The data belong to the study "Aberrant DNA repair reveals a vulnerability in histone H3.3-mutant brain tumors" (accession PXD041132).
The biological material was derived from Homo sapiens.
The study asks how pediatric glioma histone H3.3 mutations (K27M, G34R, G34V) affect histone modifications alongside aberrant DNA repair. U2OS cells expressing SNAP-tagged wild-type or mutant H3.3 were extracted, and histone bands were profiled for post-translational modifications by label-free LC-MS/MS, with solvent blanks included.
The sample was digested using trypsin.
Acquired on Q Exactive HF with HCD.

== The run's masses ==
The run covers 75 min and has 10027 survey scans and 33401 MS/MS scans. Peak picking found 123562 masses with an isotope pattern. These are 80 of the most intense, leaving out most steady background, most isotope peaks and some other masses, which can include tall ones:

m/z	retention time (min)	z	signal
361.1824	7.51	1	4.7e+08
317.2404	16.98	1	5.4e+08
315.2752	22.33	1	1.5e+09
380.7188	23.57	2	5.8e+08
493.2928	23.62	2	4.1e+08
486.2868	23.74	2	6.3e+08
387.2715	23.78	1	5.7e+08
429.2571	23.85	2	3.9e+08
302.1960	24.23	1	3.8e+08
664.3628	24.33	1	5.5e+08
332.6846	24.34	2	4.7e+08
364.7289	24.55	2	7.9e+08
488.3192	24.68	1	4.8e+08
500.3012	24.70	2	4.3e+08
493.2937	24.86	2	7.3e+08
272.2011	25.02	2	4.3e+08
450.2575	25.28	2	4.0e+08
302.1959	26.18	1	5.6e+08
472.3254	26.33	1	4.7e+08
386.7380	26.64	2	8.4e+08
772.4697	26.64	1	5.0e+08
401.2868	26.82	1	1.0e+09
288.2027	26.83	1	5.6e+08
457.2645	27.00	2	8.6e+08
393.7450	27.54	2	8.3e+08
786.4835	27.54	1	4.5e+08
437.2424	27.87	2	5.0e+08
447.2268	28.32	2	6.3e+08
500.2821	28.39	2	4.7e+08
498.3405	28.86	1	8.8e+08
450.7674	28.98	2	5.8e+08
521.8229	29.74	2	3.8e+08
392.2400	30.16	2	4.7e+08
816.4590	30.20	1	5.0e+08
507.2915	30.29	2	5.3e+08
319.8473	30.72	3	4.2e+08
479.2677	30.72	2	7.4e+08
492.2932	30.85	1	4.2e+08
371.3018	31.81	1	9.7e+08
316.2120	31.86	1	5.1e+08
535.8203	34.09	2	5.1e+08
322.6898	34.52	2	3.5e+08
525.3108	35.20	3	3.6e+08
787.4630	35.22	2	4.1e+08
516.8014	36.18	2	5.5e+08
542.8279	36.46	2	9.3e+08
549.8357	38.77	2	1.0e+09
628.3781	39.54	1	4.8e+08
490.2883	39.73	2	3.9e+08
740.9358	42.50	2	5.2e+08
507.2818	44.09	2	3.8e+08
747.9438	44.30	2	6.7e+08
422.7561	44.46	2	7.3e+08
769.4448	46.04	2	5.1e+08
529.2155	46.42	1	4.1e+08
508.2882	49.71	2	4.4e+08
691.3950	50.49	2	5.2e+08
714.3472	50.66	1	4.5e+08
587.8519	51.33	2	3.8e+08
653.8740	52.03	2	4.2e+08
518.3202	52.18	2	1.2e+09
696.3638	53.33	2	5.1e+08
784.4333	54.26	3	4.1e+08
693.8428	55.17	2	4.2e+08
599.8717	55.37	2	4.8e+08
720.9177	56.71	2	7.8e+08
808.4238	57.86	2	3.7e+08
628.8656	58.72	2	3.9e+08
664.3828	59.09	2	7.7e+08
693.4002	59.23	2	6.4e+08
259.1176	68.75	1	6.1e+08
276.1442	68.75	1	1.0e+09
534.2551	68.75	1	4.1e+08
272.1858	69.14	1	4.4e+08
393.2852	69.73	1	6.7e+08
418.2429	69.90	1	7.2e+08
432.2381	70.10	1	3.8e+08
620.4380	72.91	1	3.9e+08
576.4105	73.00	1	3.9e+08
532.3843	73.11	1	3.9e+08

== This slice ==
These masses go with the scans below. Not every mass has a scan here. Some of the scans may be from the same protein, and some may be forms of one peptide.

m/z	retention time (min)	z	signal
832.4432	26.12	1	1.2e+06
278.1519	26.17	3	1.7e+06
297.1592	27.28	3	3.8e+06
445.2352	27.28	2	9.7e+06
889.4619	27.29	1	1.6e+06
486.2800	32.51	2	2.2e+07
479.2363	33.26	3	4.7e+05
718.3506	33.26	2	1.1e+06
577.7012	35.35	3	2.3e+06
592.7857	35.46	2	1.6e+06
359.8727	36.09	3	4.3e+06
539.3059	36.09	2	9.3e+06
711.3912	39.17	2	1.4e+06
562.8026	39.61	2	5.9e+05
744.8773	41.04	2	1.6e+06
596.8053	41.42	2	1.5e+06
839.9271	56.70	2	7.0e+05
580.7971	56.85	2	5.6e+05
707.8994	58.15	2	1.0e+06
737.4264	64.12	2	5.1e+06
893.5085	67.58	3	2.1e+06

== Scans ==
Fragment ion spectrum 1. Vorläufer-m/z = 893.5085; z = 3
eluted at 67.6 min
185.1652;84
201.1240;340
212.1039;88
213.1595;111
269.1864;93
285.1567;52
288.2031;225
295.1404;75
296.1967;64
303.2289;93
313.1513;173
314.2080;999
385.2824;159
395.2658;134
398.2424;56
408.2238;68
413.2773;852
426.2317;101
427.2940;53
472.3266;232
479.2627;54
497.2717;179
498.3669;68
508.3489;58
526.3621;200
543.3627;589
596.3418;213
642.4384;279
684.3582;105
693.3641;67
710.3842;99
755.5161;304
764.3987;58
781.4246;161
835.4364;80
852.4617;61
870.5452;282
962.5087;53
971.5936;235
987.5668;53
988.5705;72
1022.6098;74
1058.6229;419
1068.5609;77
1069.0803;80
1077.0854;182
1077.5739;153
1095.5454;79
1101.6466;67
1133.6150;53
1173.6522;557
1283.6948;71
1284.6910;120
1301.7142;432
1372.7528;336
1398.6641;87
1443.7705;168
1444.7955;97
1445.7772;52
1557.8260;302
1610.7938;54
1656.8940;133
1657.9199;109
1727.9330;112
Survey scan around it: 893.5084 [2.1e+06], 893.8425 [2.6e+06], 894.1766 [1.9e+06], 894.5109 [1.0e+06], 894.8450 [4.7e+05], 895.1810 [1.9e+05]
Top hit: SLLVIPNTLAVNAAQDSTDLVAK[Propionyl]LR, probability 90%
Labelled peaks:
| m/z | ion |
|---|---|
| 288.2031 | y2 |
| 472.3266 | y3 |
| 543.3627 | y4 |
| 642.4384 | y5 |
| 755.5161 | y6 |
| 870.5452 | y7 |
| 971.5936 | y8 |
| 1058.6229 | y9 |
| 1173.6522 | y10 |
| 1301.7142 | y11 |
| 1372.7528 | y12 |
| 1557.8260 | y14 |
| 1656.8940 | y15 |
| 1727.9330 | y16 |
| 1077.0854 | y20^2 |
| 201.1240 | b2 |
| 314.2080 | b3 |
| 413.2773 | b4 |
| 526.3621 | b5 |
| 1283.6948 | y11-H2O |
| 1284.6910 | y11-NH3 |
| 296.1967 | b3-H2O |
| 395.2658 | b4-H2O |
| 508.3489 | b5-H2O |
| 385.2824 | a4 |
| 498.3669 | a5 |
| 185.1652 | internal LV-CO |
| 212.1039 | internal PN |
| 213.1595 | internal LV |
| 285.1567 | internal AVN |
| 295.1404 | internal PNT-H2O |
| 313.1513 | internal PNT |
| 398.2424 | internal LAVN |
| 497.2717 | internal PNTLA |
| 596.3418 | internal PNTLAV |

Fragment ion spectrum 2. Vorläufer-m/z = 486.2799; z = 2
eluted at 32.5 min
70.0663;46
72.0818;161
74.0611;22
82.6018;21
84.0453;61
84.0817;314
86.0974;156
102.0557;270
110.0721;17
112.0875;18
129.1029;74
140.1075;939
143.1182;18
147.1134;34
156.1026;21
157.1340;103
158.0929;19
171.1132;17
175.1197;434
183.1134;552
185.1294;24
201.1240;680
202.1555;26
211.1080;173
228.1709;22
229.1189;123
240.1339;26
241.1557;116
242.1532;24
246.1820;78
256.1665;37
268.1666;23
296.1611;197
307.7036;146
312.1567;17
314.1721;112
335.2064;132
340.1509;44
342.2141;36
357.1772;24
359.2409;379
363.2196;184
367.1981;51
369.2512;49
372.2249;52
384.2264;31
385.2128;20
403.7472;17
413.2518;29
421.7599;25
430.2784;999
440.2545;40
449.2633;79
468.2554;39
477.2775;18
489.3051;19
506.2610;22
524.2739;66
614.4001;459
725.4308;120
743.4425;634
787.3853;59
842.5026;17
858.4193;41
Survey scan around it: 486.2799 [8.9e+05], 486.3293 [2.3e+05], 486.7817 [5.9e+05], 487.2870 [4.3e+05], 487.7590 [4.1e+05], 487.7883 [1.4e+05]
Top hit: EVEK[Propionyl]AK[Propionyl]R, probability 90%
Labelled peaks:
| m/z | ion |
|---|---|
| 175.1197 | y1 |
| 359.2409 | y2 |
| 430.2784 | y3 |
| 614.4001 | y4 |
| 307.7036 | y4^2 |
| 743.4425 | y5 |
| 372.2249 | y5^2 |
| 421.7599 | y6^2 |
| 229.1189 | b2 |
| 158.0929 | y1-NH3 |
| 342.2141 | y2-NH3 |
| 413.2518 | y3-NH3 |
| 725.4308 | y5-H2O |
| 363.2196 | y5-H2O^2 |
| 211.1080 | b2-H2O |
| 340.1509 | b3-H2O |
| 524.2739 | b4-H2O |
| 102.0557 | a1 |
| 201.1240 | a2 |
| 477.2775 | parent-H2O^2 |
| 228.1709 | internal K[Propionyl]A-CO |
| 256.1665 | internal K[Propionyl]A |
| 296.1611 | internal EK[Propionyl]-H2O |
| 314.1721 | internal EK[Propionyl] |
| 72.0818 | Imm-V |
| 84.0453 | Imm-E-H2O |
| 112.0875 | Imm-R-NH3 |

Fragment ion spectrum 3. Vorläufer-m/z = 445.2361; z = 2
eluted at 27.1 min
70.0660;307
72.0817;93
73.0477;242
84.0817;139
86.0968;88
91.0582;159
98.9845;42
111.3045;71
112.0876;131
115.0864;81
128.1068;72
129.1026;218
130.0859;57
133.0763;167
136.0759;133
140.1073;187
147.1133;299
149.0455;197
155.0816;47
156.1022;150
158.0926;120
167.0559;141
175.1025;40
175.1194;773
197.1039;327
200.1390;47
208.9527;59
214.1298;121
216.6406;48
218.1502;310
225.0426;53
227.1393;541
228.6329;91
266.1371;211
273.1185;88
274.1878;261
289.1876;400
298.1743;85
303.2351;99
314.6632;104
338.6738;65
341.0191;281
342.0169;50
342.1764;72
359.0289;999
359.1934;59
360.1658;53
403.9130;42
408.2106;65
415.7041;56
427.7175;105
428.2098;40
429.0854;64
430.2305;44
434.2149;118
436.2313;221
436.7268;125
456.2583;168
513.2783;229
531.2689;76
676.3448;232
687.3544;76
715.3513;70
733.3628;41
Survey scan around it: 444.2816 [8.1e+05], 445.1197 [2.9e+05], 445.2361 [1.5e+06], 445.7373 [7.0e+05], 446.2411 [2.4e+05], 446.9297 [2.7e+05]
Top hit: GRYGPPSR, probability 99%
Labelled peaks:
| m/z | ion |
|---|---|
| 175.1194 | y1 |
| 456.2583 | y4 |
| 228.6329 | y4^2 |
| 513.2783 | y5 |
| 676.3448 | y6 |
| 338.6738 | y6^2 |
| 214.1298 | b2 |
| 434.2149 | b4 |
| 531.2689 | b5 |
| 266.1371 | b5^2 |
| 314.6632 | b6^2 |
| 715.3513 | b7 |
| 158.0926 | y1-NH3 |
| 342.1764 | y3-NH3 |
| 408.2106 | y7-NH3^2 |
| 197.1039 | b2-NH3 |
| 360.1658 | b3-NH3 |
| 687.3544 | a7 |
| 436.2313 | parent-H2O^2 |
| 436.7268 | parent-NH3^2 |
| 70.0660 | Imm-P |
| 112.0876 | Imm-R-NH3 |
| 136.0759 | Imm-Y |

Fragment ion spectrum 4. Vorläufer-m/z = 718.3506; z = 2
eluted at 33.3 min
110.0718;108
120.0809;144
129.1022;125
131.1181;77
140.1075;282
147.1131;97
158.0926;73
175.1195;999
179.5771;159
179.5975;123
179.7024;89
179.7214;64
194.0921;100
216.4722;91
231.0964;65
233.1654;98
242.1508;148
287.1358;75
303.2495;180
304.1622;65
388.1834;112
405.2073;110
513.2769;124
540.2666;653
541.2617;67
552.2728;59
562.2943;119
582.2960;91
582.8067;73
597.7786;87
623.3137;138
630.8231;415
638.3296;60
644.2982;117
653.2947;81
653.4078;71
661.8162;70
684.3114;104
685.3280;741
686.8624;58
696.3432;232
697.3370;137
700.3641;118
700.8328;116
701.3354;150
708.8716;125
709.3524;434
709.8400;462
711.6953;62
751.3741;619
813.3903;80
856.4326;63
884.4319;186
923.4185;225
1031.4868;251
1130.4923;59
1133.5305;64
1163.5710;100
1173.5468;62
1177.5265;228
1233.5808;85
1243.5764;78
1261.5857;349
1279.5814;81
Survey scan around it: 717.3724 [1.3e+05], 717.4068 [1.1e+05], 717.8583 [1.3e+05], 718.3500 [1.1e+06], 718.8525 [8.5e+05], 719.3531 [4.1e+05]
Top hit: IQDRGDQAFTER, probability 99%
Labelled peaks:
| m/z | ion |
|---|---|
| 175.1195 | y1 |
| 304.1622 | y2 |
| 405.2073 | y3 |
| 552.2728 | y4 |
| 623.3137 | y5 |
| 751.3741 | y6 |
| 923.4185 | y8 |
| 540.2666 | y9^2 |
| 597.7786 | y10^2 |
| 661.8162 | y11^2 |
| 242.1508 | b2 |
| 513.2769 | b4 |
| 685.3280 | b6 |
| 813.3903 | b7 |
| 884.4319 | b8 |
| 1031.4868 | b9 |
| 1261.5857 | b11 |
| 158.0926 | y1-NH3 |
| 287.1358 | y2-NH3 |
| 388.1834 | y3-NH3 |
| 1177.5265 | y10-NH3 |
| 653.2947 | y11-NH3^2 |
| 1243.5764 | b11-H2O |
| 856.4326 | a8 |
| 1233.5808 | a11 |
| 709.3524 | parent-H2O^2 |
| 709.8400 | parent-NH3^2 |
| 231.0964 | internal TE |
| 120.0809 | Imm-F |

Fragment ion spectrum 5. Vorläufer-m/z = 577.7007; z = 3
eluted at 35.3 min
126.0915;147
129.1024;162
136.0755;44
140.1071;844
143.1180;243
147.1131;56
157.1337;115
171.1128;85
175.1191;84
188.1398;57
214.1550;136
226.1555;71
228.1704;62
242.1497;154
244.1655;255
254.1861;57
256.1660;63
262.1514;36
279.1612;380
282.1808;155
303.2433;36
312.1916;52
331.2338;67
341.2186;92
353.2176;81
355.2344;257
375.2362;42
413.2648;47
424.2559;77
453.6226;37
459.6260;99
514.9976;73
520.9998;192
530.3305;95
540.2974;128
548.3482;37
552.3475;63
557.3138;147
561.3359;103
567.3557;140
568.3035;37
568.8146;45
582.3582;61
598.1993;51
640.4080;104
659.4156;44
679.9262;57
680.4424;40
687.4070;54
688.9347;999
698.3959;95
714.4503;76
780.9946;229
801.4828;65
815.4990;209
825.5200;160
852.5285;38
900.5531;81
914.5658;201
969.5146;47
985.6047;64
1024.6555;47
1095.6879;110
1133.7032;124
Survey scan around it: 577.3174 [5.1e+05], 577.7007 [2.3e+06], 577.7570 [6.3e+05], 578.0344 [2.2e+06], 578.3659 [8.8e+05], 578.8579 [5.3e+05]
Top hit: K[Propionyl]VAPRPSIPVKQ[Deamidated]KPK as its M+1 isotope, probability 25%; alternatively K[Propionyl]VAPRPSIPVKQKPK as its M+2 isotope, probability 5%
Deamidation and a 13C precursor both add about 1 Da.
Labelled peaks under the best match:
| m/z | ion |
|---|---|
| 147.1131 | y1 |
| 244.1655 | y2 |
| 825.5200 | y7 |
| 413.2648 | y7^2 |
| 355.2344 | b3 |
| 129.1024 | y1-H2O |
| 226.1555 | y2-H2O |
| 157.1337 | a1 |

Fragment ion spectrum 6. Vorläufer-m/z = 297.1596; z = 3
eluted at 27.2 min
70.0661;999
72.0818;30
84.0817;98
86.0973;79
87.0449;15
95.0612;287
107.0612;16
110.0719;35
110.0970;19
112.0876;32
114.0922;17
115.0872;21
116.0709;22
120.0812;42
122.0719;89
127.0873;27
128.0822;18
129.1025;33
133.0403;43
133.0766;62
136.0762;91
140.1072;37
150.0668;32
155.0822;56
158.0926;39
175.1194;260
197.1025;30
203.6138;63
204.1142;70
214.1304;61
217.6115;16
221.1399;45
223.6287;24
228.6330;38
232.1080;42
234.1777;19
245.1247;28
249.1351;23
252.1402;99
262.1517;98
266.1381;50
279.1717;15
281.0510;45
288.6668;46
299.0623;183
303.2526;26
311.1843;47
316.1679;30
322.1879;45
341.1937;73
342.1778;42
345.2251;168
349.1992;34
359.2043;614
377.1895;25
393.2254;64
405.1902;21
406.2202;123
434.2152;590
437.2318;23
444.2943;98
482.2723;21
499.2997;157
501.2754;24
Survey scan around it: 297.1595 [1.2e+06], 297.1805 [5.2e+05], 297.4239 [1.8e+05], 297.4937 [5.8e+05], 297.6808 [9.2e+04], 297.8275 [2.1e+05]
The same neutral mass as scan 3, at another charge and at about the same time. Recurring here: scan 3's b2, b4, b5^2, y1 and y4^2.
Top hit: GRYGPPSR, probability 99%
Labelled peaks:
| m/z | ion |
|---|---|
| 175.1194 | y1 |
| 262.1517 | y2 |
| 359.2043 | y3 |
| 228.6330 | y4^2 |
| 214.1304 | b2 |
| 434.2152 | b4 |
| 217.6115 | b4^2 |
| 266.1381 | b5^2 |
| 158.0926 | y1-NH3 |
| 245.1247 | y2-NH3 |
| 341.1937 | y3-H2O |
| 342.1778 | y3-NH3 |
| 197.1025 | b2-NH3 |
| 349.1992 | a3 |
| 406.2202 | a4 |
| 127.0873 | internal GP-CO |
| 155.0822 | internal GP |
| 70.0661 | Imm-P |
| 112.0876 | Imm-R-NH3 |
| 136.0762 | Imm-Y |

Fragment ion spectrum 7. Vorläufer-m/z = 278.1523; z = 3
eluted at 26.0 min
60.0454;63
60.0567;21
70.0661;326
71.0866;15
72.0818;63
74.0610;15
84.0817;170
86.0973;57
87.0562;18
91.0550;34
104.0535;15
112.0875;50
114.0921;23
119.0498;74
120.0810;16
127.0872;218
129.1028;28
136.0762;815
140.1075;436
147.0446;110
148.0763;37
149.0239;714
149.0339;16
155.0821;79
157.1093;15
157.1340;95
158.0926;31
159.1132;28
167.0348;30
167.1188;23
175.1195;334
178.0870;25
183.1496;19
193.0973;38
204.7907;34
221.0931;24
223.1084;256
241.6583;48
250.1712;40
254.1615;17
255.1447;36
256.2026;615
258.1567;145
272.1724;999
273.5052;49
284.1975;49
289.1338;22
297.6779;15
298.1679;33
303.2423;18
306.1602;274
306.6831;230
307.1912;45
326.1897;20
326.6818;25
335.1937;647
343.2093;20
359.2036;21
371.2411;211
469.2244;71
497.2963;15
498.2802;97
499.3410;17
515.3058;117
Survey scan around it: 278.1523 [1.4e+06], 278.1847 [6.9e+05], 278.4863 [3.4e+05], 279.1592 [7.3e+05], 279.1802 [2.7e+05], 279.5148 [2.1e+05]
Top hit: YGPPSRR, probability 95%
Labelled peaks:
| m/z | ion |
|---|---|
| 175.1195 | y1 |
| 515.3058 | y4 |
| 258.1567 | y4^2 |
| 306.6831 | y5^2 |
| 204.7907 | y5^3 |
| 335.1937 | y6^2 |
| 221.0931 | b2 |
| 157.1093 | y1-H2O |
| 158.0926 | y1-NH3 |
| 497.2963 | y4-H2O |
| 498.2802 | y4-NH3 |
| 297.6779 | y5-H2O^2 |
| 298.1679 | y5-NH3^2 |
| 326.1897 | y6-H2O^2 |
| 326.6818 | y6-NH3^2 |
| 193.0973 | a2 |
| 60.0454 | Imm-S |
| 70.0661 | Imm-P |
| 112.0875 | Imm-R-NH3 |
| 136.0762 | Imm-Y |

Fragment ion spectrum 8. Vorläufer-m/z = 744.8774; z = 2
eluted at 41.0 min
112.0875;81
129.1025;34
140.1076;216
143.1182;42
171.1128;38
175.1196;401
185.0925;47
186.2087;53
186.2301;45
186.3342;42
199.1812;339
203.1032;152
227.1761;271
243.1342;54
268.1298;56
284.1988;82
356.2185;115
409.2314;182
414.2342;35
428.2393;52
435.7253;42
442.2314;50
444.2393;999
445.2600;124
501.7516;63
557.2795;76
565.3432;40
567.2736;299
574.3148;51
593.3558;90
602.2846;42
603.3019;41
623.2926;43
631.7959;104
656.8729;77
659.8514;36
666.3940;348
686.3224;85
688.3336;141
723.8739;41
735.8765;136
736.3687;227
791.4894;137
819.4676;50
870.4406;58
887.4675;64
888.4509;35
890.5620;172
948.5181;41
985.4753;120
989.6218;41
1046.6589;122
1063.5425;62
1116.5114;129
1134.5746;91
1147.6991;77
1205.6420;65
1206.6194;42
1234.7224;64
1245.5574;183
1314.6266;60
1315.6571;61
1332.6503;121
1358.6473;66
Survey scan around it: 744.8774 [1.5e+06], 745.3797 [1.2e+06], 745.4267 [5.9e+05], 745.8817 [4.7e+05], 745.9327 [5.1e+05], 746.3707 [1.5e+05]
Top hit: ILEMDK[Propionyl]EENRR, probability 90%
Labelled peaks:
| m/z | ion |
|---|---|
| 175.1196 | y1 |
| 445.2600 | y3 |
| 574.3148 | y4 |
| 887.4675 | y6 |
| 444.2393 | y6^2 |
| 501.7516 | y7^2 |
| 567.2736 | y8^2 |
| 631.7959 | y9^2 |
| 688.3336 | y10^2 |
| 227.1761 | b2 |
| 356.2185 | b3 |
| 602.2846 | b5 |
| 1314.6266 | b10 |
| 428.2393 | y3-NH3 |
| 557.2795 | y4-NH3 |
| 686.3224 | y5-NH3 |
| 870.4406 | y6-NH3 |
| 435.7253 | y6-NH3^2 |
| 985.4753 | y7-NH3 |
| 1116.5114 | y8-NH3 |
| 1245.5574 | y9-NH3 |
| 1358.6473 | y10-NH3 |
| 199.1812 | a2 |
| 735.8765 | parent-H2O^2 |
| 736.3687 | parent-NH3^2 |
| 243.1342 | internal LE |
| 112.0875 | Imm-R-NH3 |

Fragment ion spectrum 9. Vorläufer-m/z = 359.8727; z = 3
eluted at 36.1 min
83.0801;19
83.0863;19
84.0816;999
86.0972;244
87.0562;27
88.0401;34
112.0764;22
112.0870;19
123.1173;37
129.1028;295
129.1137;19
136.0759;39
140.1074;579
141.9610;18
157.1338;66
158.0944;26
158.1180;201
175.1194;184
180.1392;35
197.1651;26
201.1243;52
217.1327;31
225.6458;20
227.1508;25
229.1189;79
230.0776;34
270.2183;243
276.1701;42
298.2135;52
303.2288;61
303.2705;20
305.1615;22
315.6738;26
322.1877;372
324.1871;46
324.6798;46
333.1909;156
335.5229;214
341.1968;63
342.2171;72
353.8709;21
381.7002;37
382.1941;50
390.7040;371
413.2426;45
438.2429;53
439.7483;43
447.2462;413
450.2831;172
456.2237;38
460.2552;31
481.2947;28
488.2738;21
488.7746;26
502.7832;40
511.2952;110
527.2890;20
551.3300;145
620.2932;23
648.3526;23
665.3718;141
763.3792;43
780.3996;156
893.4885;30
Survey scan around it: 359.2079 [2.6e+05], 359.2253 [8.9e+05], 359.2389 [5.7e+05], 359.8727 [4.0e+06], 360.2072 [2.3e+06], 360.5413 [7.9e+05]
Top hit: K[Propionyl]LDNTKFR, probability 85%
Labelled peaks:
| m/z | ion |
|---|---|
| 175.1194 | y1 |
| 322.1877 | y2 |
| 450.2831 | y3 |
| 225.6458 | y3^2 |
| 551.3300 | y4 |
| 276.1701 | y4^2 |
| 665.3718 | y5 |
| 333.1909 | y5^2 |
| 780.3996 | y6 |
| 390.7040 | y6^2 |
| 893.4885 | y7 |
| 447.2462 | y7^2 |
| 298.2135 | b2 |
| 413.2426 | b3 |
| 527.2890 | b4 |
| 158.0944 | y1-NH3 |
| 305.1615 | y2-NH3 |
| 217.1327 | y3-NH3^2 |
| 648.3526 | y5-NH3 |
| 324.1871 | y5-H2O^2 |
| 324.6798 | y5-NH3^2 |
| 763.3792 | y6-NH3 |
| 381.7002 | y6-H2O^2 |
| 382.1941 | y6-NH3^2 |
| 438.2429 | y7-H2O^2 |
| 157.1338 | a1 |
| 270.2183 | a2 |
| 353.8709 | parent-H2O^3 |
| 201.1243 | internal LD-CO |
| 229.1189 | internal LD |
| 230.0776 | internal DN |
| 84.0816 | Imm-K-NH3 |
| 86.0972 | Imm-L/I |
| 87.0562 | Imm-N |
| 88.0401 | Imm-D |
| 112.0870 | Imm-R-NH3 |
| 129.1137 | Imm-R |

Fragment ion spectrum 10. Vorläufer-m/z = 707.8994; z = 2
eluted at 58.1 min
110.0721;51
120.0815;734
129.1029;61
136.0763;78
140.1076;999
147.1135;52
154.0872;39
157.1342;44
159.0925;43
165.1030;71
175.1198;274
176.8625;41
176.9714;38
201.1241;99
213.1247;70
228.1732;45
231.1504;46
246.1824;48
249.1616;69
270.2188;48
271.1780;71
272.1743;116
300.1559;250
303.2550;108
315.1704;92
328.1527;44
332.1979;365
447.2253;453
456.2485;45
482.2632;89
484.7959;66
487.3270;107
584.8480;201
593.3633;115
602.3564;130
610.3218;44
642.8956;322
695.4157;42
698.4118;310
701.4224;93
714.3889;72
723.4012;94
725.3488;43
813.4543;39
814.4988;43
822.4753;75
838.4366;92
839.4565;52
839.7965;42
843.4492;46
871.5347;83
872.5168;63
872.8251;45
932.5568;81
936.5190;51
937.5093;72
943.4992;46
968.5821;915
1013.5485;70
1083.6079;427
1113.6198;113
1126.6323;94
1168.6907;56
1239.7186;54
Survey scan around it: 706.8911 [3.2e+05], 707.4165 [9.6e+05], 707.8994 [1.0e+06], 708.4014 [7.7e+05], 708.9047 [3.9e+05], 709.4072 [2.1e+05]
Top hit: FK[Propionyl]DPGLVDQLVK, probability 90%
Labelled peaks:
| m/z | ion |
|---|---|
| 147.1135 | y1 |
| 246.1824 | y2 |
| 487.3270 | y4 |
| 602.3564 | y5 |
| 701.4224 | y6 |
| 814.4988 | y7 |
| 871.5347 | y8 |
| 968.5821 | y9 |
| 484.7959 | y9^2 |
| 1083.6079 | y10 |
| 332.1979 | b2 |
| 447.2253 | b3 |
| 714.3889 | b6 |
| 813.4543 | b7 |
| 129.1029 | y1-H2O |
| 228.1732 | y2-H2O |
| 315.1704 | b2-NH3 |
| 300.1559 | internal K[Propionyl]D |
| 456.2485 | internal LVDQ |
| 482.2632 | internal PGLVD |
| 610.3218 | internal PGLVDQ |
| 120.0815 | Imm-F |

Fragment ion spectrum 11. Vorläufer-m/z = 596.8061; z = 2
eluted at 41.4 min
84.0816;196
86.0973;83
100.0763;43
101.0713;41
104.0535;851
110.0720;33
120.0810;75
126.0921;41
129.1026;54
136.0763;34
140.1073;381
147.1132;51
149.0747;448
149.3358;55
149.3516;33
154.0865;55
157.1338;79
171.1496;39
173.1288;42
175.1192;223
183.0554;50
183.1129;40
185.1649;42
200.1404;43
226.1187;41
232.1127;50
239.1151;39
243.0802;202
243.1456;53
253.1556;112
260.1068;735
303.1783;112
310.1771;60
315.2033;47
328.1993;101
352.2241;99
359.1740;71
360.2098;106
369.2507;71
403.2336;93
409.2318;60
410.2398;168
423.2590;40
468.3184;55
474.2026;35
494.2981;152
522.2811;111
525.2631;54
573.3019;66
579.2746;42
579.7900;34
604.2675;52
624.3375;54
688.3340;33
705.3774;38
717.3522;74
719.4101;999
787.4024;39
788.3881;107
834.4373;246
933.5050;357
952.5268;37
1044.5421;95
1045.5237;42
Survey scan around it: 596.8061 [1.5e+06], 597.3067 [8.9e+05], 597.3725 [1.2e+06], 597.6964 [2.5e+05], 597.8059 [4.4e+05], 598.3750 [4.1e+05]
Top hit: MQVDPQK[Propionyl]YK, probability 90%
Labelled peaks:
| m/z | ion |
|---|---|
| 147.1132 | y1 |
| 310.1771 | y2 |
| 494.2981 | y3 |
| 719.4101 | y5 |
| 360.2098 | y5^2 |
| 834.4373 | y6 |
| 933.5050 | y7 |
| 260.1068 | b2 |
| 359.1740 | b3 |
| 474.2026 | b4 |
| 129.1026 | y1-H2O |
| 1044.5421 | y8-NH3 |
| 522.2811 | y8-H2O^2 |
| 243.0802 | b2-NH3 |
| 232.1127 | a2 |
| 226.1187 | internal PQ |
| 410.2398 | internal PQK[Propionyl] |
| 573.3019 | internal PQK[Propionyl]Y |
| 84.0816 | Imm-K-NH3 |
| 101.0713 | Imm-Q |
| 104.0535 | Imm-M |
| 136.0763 | Imm-Y |

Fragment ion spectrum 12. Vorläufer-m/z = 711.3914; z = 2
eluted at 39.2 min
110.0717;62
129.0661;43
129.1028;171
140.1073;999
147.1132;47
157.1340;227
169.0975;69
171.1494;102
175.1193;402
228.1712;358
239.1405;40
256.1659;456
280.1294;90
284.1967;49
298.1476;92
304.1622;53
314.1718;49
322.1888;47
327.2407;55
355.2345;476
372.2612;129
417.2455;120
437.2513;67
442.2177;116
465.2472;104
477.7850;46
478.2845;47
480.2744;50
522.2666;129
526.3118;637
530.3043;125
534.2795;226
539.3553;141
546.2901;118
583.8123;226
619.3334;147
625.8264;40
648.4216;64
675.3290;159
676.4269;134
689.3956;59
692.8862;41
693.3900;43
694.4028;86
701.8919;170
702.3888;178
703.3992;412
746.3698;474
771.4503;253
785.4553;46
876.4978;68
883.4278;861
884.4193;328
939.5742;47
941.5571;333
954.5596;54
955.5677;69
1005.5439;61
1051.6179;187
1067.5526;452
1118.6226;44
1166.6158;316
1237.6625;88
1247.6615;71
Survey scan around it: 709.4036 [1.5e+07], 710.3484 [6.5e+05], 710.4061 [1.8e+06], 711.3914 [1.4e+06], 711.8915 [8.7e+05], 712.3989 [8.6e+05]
Top hit: K[Propionyl]AVK[Propionyl]HAEELER, probability 80%; alternatively [Propionyl]-KAVK[Propionyl]HAEELER, probability 5%
Too few site-determining ions to place the modification firmly.
Labelled peaks under the best match:
| m/z | ion |
|---|---|
| 175.1193 | y1 |
| 304.1622 | y2 |
| 417.2455 | y3 |
| 546.2901 | y4 |
| 675.3290 | y5 |
| 746.3698 | y6 |
| 883.4278 | y7 |
| 442.2177 | y7^2 |
| 1067.5526 | y8 |
| 534.2795 | y8^2 |
| 1166.6158 | y9 |
| 583.8123 | y9^2 |
| 1237.6625 | y10 |
| 619.3334 | y10^2 |
| 256.1659 | b2 |
| 355.2345 | b3 |
| 539.3553 | b4 |
| 876.4978 | b7 |
| 1005.5439 | b8 |
| 1118.6226 | b9 |
| 1247.6615 | b10 |
| 239.1405 | b2-NH3 |
| 157.1340 | a1 |
| 228.1712 | a2 |
| 327.2407 | a3 |
| 702.3888 | parent-H2O^2 |
| 284.1967 | internal VK[Propionyl] |
| 322.1888 | internal K[Propionyl]H |
| 522.2666 | internal K[Propionyl]HAE |
| 110.0717 | Imm-H |

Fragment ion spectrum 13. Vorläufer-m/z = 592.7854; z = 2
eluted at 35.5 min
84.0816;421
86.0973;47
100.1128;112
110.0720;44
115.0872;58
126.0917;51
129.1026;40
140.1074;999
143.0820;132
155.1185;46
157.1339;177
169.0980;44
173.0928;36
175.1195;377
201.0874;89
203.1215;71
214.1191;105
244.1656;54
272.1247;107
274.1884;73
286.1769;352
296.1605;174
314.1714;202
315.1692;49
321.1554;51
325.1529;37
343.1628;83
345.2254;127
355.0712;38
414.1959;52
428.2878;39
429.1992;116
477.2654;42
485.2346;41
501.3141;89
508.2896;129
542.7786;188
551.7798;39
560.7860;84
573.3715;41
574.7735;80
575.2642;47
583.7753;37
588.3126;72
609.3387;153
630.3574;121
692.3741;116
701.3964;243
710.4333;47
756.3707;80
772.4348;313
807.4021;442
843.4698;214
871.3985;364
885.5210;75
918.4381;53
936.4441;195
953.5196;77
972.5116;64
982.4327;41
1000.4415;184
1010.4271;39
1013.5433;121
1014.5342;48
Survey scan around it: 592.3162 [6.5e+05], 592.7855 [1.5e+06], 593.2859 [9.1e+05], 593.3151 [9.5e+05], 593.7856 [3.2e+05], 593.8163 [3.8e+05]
Top hit: K[Propionyl]EDM[Oxidation]TYAVR, probability 85%; alternatively [Propionyl]-KEDM[Oxidation]TYAVR, probability 5%
Too few site-determining ions to place the modification firmly.
Labelled peaks under the best match:
| m/z | ion |
|---|---|
| 175.1195 | y1 |
| 274.1884 | y2 |
| 345.2254 | y3 |
| 508.2896 | y4 |
| 609.3387 | y5 |
| 756.3707 | y6 |
| 871.3985 | y7 |
| 1000.4415 | y8 |
| 314.1714 | b2 |
| 429.1992 | b3 |
| 692.3741 | y6-CH4SO |
| 807.4021 | y7-CH4SO |
| 936.4441 | y8-CH4SO |
| 982.4327 | y8-H2O |
| 296.1605 | b2-H2O |
| 157.1339 | a1 |
| 286.1769 | a2 |
| 560.7860 | parent-CH4SO^2 |
| 583.7753 | parent-H2O^2 |

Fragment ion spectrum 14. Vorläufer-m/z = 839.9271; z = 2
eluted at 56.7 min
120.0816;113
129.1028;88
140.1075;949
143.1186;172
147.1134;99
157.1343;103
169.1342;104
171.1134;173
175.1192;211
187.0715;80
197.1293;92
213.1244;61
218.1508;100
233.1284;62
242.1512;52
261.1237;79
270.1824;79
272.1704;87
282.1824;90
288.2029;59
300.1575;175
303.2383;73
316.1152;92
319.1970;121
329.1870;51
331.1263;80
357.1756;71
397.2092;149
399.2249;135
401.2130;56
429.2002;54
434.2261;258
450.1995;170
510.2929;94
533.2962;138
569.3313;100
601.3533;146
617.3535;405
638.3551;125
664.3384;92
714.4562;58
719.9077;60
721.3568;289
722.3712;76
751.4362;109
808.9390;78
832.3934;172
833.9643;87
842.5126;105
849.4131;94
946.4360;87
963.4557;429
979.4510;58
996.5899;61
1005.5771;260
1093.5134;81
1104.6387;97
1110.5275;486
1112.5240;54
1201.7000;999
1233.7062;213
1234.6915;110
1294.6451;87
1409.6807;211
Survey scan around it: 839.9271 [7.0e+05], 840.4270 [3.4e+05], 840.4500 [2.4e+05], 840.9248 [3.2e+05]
Top hit: GLVDK[Propionyl]FNQGMVDTAK, probability 90%
Labelled peaks:
| m/z | ion |
|---|---|
| 147.1134 | y1 |
| 218.1508 | y2 |
| 319.1970 | y3 |
| 434.2261 | y4 |
| 533.2962 | y5 |
| 664.3384 | y6 |
| 721.3568 | y7 |
| 849.4131 | y8 |
| 963.4557 | y9 |
| 1110.5275 | y10 |
| 1294.6451 | y11 |
| 1409.6807 | y12 |
| 171.1134 | b2 |
| 270.1824 | b3 |
| 569.3313 | b5 |
| 129.1028 | y1-H2O |
| 832.3934 | y8-NH3 |
| 946.4360 | y9-NH3 |
| 143.1186 | a2 |
| 399.2249 | internal VDK[Propionyl] |
| 120.0816 | Imm-F |

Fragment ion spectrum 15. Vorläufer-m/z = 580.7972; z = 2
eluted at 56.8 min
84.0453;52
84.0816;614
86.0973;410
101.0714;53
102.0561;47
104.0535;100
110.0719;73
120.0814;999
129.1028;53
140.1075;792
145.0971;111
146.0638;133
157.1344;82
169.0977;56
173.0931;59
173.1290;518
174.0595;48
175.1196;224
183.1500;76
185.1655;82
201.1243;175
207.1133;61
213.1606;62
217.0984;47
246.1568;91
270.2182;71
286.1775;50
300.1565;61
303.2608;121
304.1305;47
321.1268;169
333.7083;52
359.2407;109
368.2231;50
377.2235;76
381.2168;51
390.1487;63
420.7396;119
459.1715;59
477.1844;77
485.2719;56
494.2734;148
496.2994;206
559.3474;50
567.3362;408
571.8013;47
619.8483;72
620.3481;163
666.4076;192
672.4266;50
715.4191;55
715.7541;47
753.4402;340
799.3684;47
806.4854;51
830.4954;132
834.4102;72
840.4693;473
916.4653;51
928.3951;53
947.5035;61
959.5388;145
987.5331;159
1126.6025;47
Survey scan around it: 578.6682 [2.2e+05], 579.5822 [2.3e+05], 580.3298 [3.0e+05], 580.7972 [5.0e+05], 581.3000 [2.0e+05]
Top hit: [Acetyl]-MFSSVAHLAR, probability 99%
Labelled peaks:
| m/z | ion |
|---|---|
| 175.1196 | y1 |
| 246.1568 | y2 |
| 359.2407 | y3 |
| 496.2994 | y4 |
| 567.3362 | y5 |
| 666.4076 | y6 |
| 333.7083 | y6^2 |
| 753.4402 | y7 |
| 377.2235 | y7^2 |
| 840.4693 | y8 |
| 420.7396 | y8^2 |
| 987.5331 | y9 |
| 494.2734 | y9^2 |
| 174.0595 | b1 |
| 321.1268 | b2 |
| 368.2231 | y7-H2O^2 |
| 485.2719 | y9-H2O^2 |
| 390.1487 | b3-H2O |
| 477.1844 | b4-H2O |
| 146.0638 | a1 |
| 571.8013 | parent-H2O^2 |
| 86.0973 | Imm-L/I |
| 104.0535 | Imm-M |
| 110.0719 | Imm-H |
| 120.0814 | Imm-F |

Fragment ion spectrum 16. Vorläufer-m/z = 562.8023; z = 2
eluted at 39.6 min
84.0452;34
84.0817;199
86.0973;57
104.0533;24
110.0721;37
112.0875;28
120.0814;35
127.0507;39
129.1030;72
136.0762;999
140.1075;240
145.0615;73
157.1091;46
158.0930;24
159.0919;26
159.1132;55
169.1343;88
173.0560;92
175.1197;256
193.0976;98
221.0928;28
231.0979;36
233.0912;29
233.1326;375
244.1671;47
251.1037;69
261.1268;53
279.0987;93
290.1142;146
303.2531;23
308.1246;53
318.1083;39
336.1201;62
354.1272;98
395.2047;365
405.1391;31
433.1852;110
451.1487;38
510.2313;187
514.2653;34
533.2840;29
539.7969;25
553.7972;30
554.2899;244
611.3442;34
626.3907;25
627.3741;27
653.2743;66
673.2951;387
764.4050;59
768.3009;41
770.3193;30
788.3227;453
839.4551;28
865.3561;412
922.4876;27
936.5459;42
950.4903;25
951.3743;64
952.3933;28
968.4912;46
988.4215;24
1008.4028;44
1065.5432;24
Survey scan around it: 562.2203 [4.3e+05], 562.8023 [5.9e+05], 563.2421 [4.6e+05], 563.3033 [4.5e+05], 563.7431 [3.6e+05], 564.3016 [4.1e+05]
Top hit: REVELHWR, probability 90%
Labelled peaks:
| m/z | ion |
|---|---|
| 175.1197 | y1 |
| 611.3442 | y4 |
| 839.4551 | y6 |
| 968.4912 | y7 |
| 514.2653 | b4 |
| 764.4050 | b6 |
| 950.4903 | b7 |
| 157.1091 | y1-H2O |
| 158.0930 | y1-NH3 |
| 922.4876 | a7 |
| 553.7972 | parent-H2O^2 |
| 554.2899 | parent-NH3^2 |
| 84.0452 | Imm-E-H2O |
| 86.0973 | Imm-L/I |
| 110.0721 | Imm-H |
| 112.0875 | Imm-R-NH3 |
| 159.0919 | Imm-W |
Likely co-fragmented peptide: DGYDYDGYR, charge 2, m/z 562.22; its peaks: b2 173.0560, b3 336.1201, y3 395.2047, b4 451.1487, y4 510.2313, y5 673.2951, y6 788.3227

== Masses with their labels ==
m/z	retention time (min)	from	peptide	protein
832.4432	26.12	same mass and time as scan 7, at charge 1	YGPPSRR	SRSF1
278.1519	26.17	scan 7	YGPPSRR	SRSF1
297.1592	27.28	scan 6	GRYGPPSR	SRSF1
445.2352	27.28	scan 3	GRYGPPSR	SRSF1
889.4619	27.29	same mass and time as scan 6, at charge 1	GRYGPPSR	SRSF1
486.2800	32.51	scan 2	EVEK[Propionyl]AK[Propionyl]R	HSPA5
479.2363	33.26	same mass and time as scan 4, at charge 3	IQDRGDQAFTER	MAPKAPK2
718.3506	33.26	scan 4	IQDRGDQAFTER	MAPKAPK2
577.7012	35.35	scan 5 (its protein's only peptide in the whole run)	K[Propionyl]VAPRPSIPVKQ[Deamidated]KPK as its M+1 isotope (only a guess)	KMT2A, if the peptide is right (rests on one peptide)
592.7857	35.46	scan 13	K[Propionyl]EDM[Oxidation]TYAVR (site uncertain)	SRSF1
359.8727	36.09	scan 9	K[Propionyl]LDNTKFR	SRSF1
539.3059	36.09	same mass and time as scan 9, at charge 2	K[Propionyl]LDNTKFR	SRSF1
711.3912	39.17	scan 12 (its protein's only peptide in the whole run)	K[Propionyl]AVK[Propionyl]HAEELER (site uncertain)	SRP68 (rests on one peptide)
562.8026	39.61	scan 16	REVELHWR	MAPKAPK2
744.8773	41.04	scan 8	ILEMDK[Propionyl]EENRR	ALKBH5
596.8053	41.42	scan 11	MQVDPQK[Propionyl]YK	SLC25A3
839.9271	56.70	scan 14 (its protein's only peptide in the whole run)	GLVDK[Propionyl]FNQGMVDTAK	CRELD2 (rests on one peptide)
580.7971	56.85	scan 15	[Acetyl]-MFSSVAHLAR	SLC25A3
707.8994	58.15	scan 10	FK[Propionyl]DPGLVDQLVK	SARS1
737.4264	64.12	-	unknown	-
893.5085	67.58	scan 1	SLLVIPNTLAVNAAQDSTDLVAK[Propionyl]LR	TCP1

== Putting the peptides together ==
- Scans 3, 6, 7, 9 and 13: 4 peptides of Serine/arginine-rich splicing factor 1 (SRSF1, Q07955). These scans cover residues 110-118 and 165-181 of its 248 residues.
- Scans 4 and 16: 2 peptides of MAP kinase-activated protein kinase 2 (MAPKAPK2, P49137). These scans cover residues 103-110 and 150-161 of its 400 residues.
- Scans 11 and 15: 2 peptides of Solute carrier family 25 member 3 (SLC25A3, Q00325). These scans cover residues 1-10 and 93-101 of its 362 residues.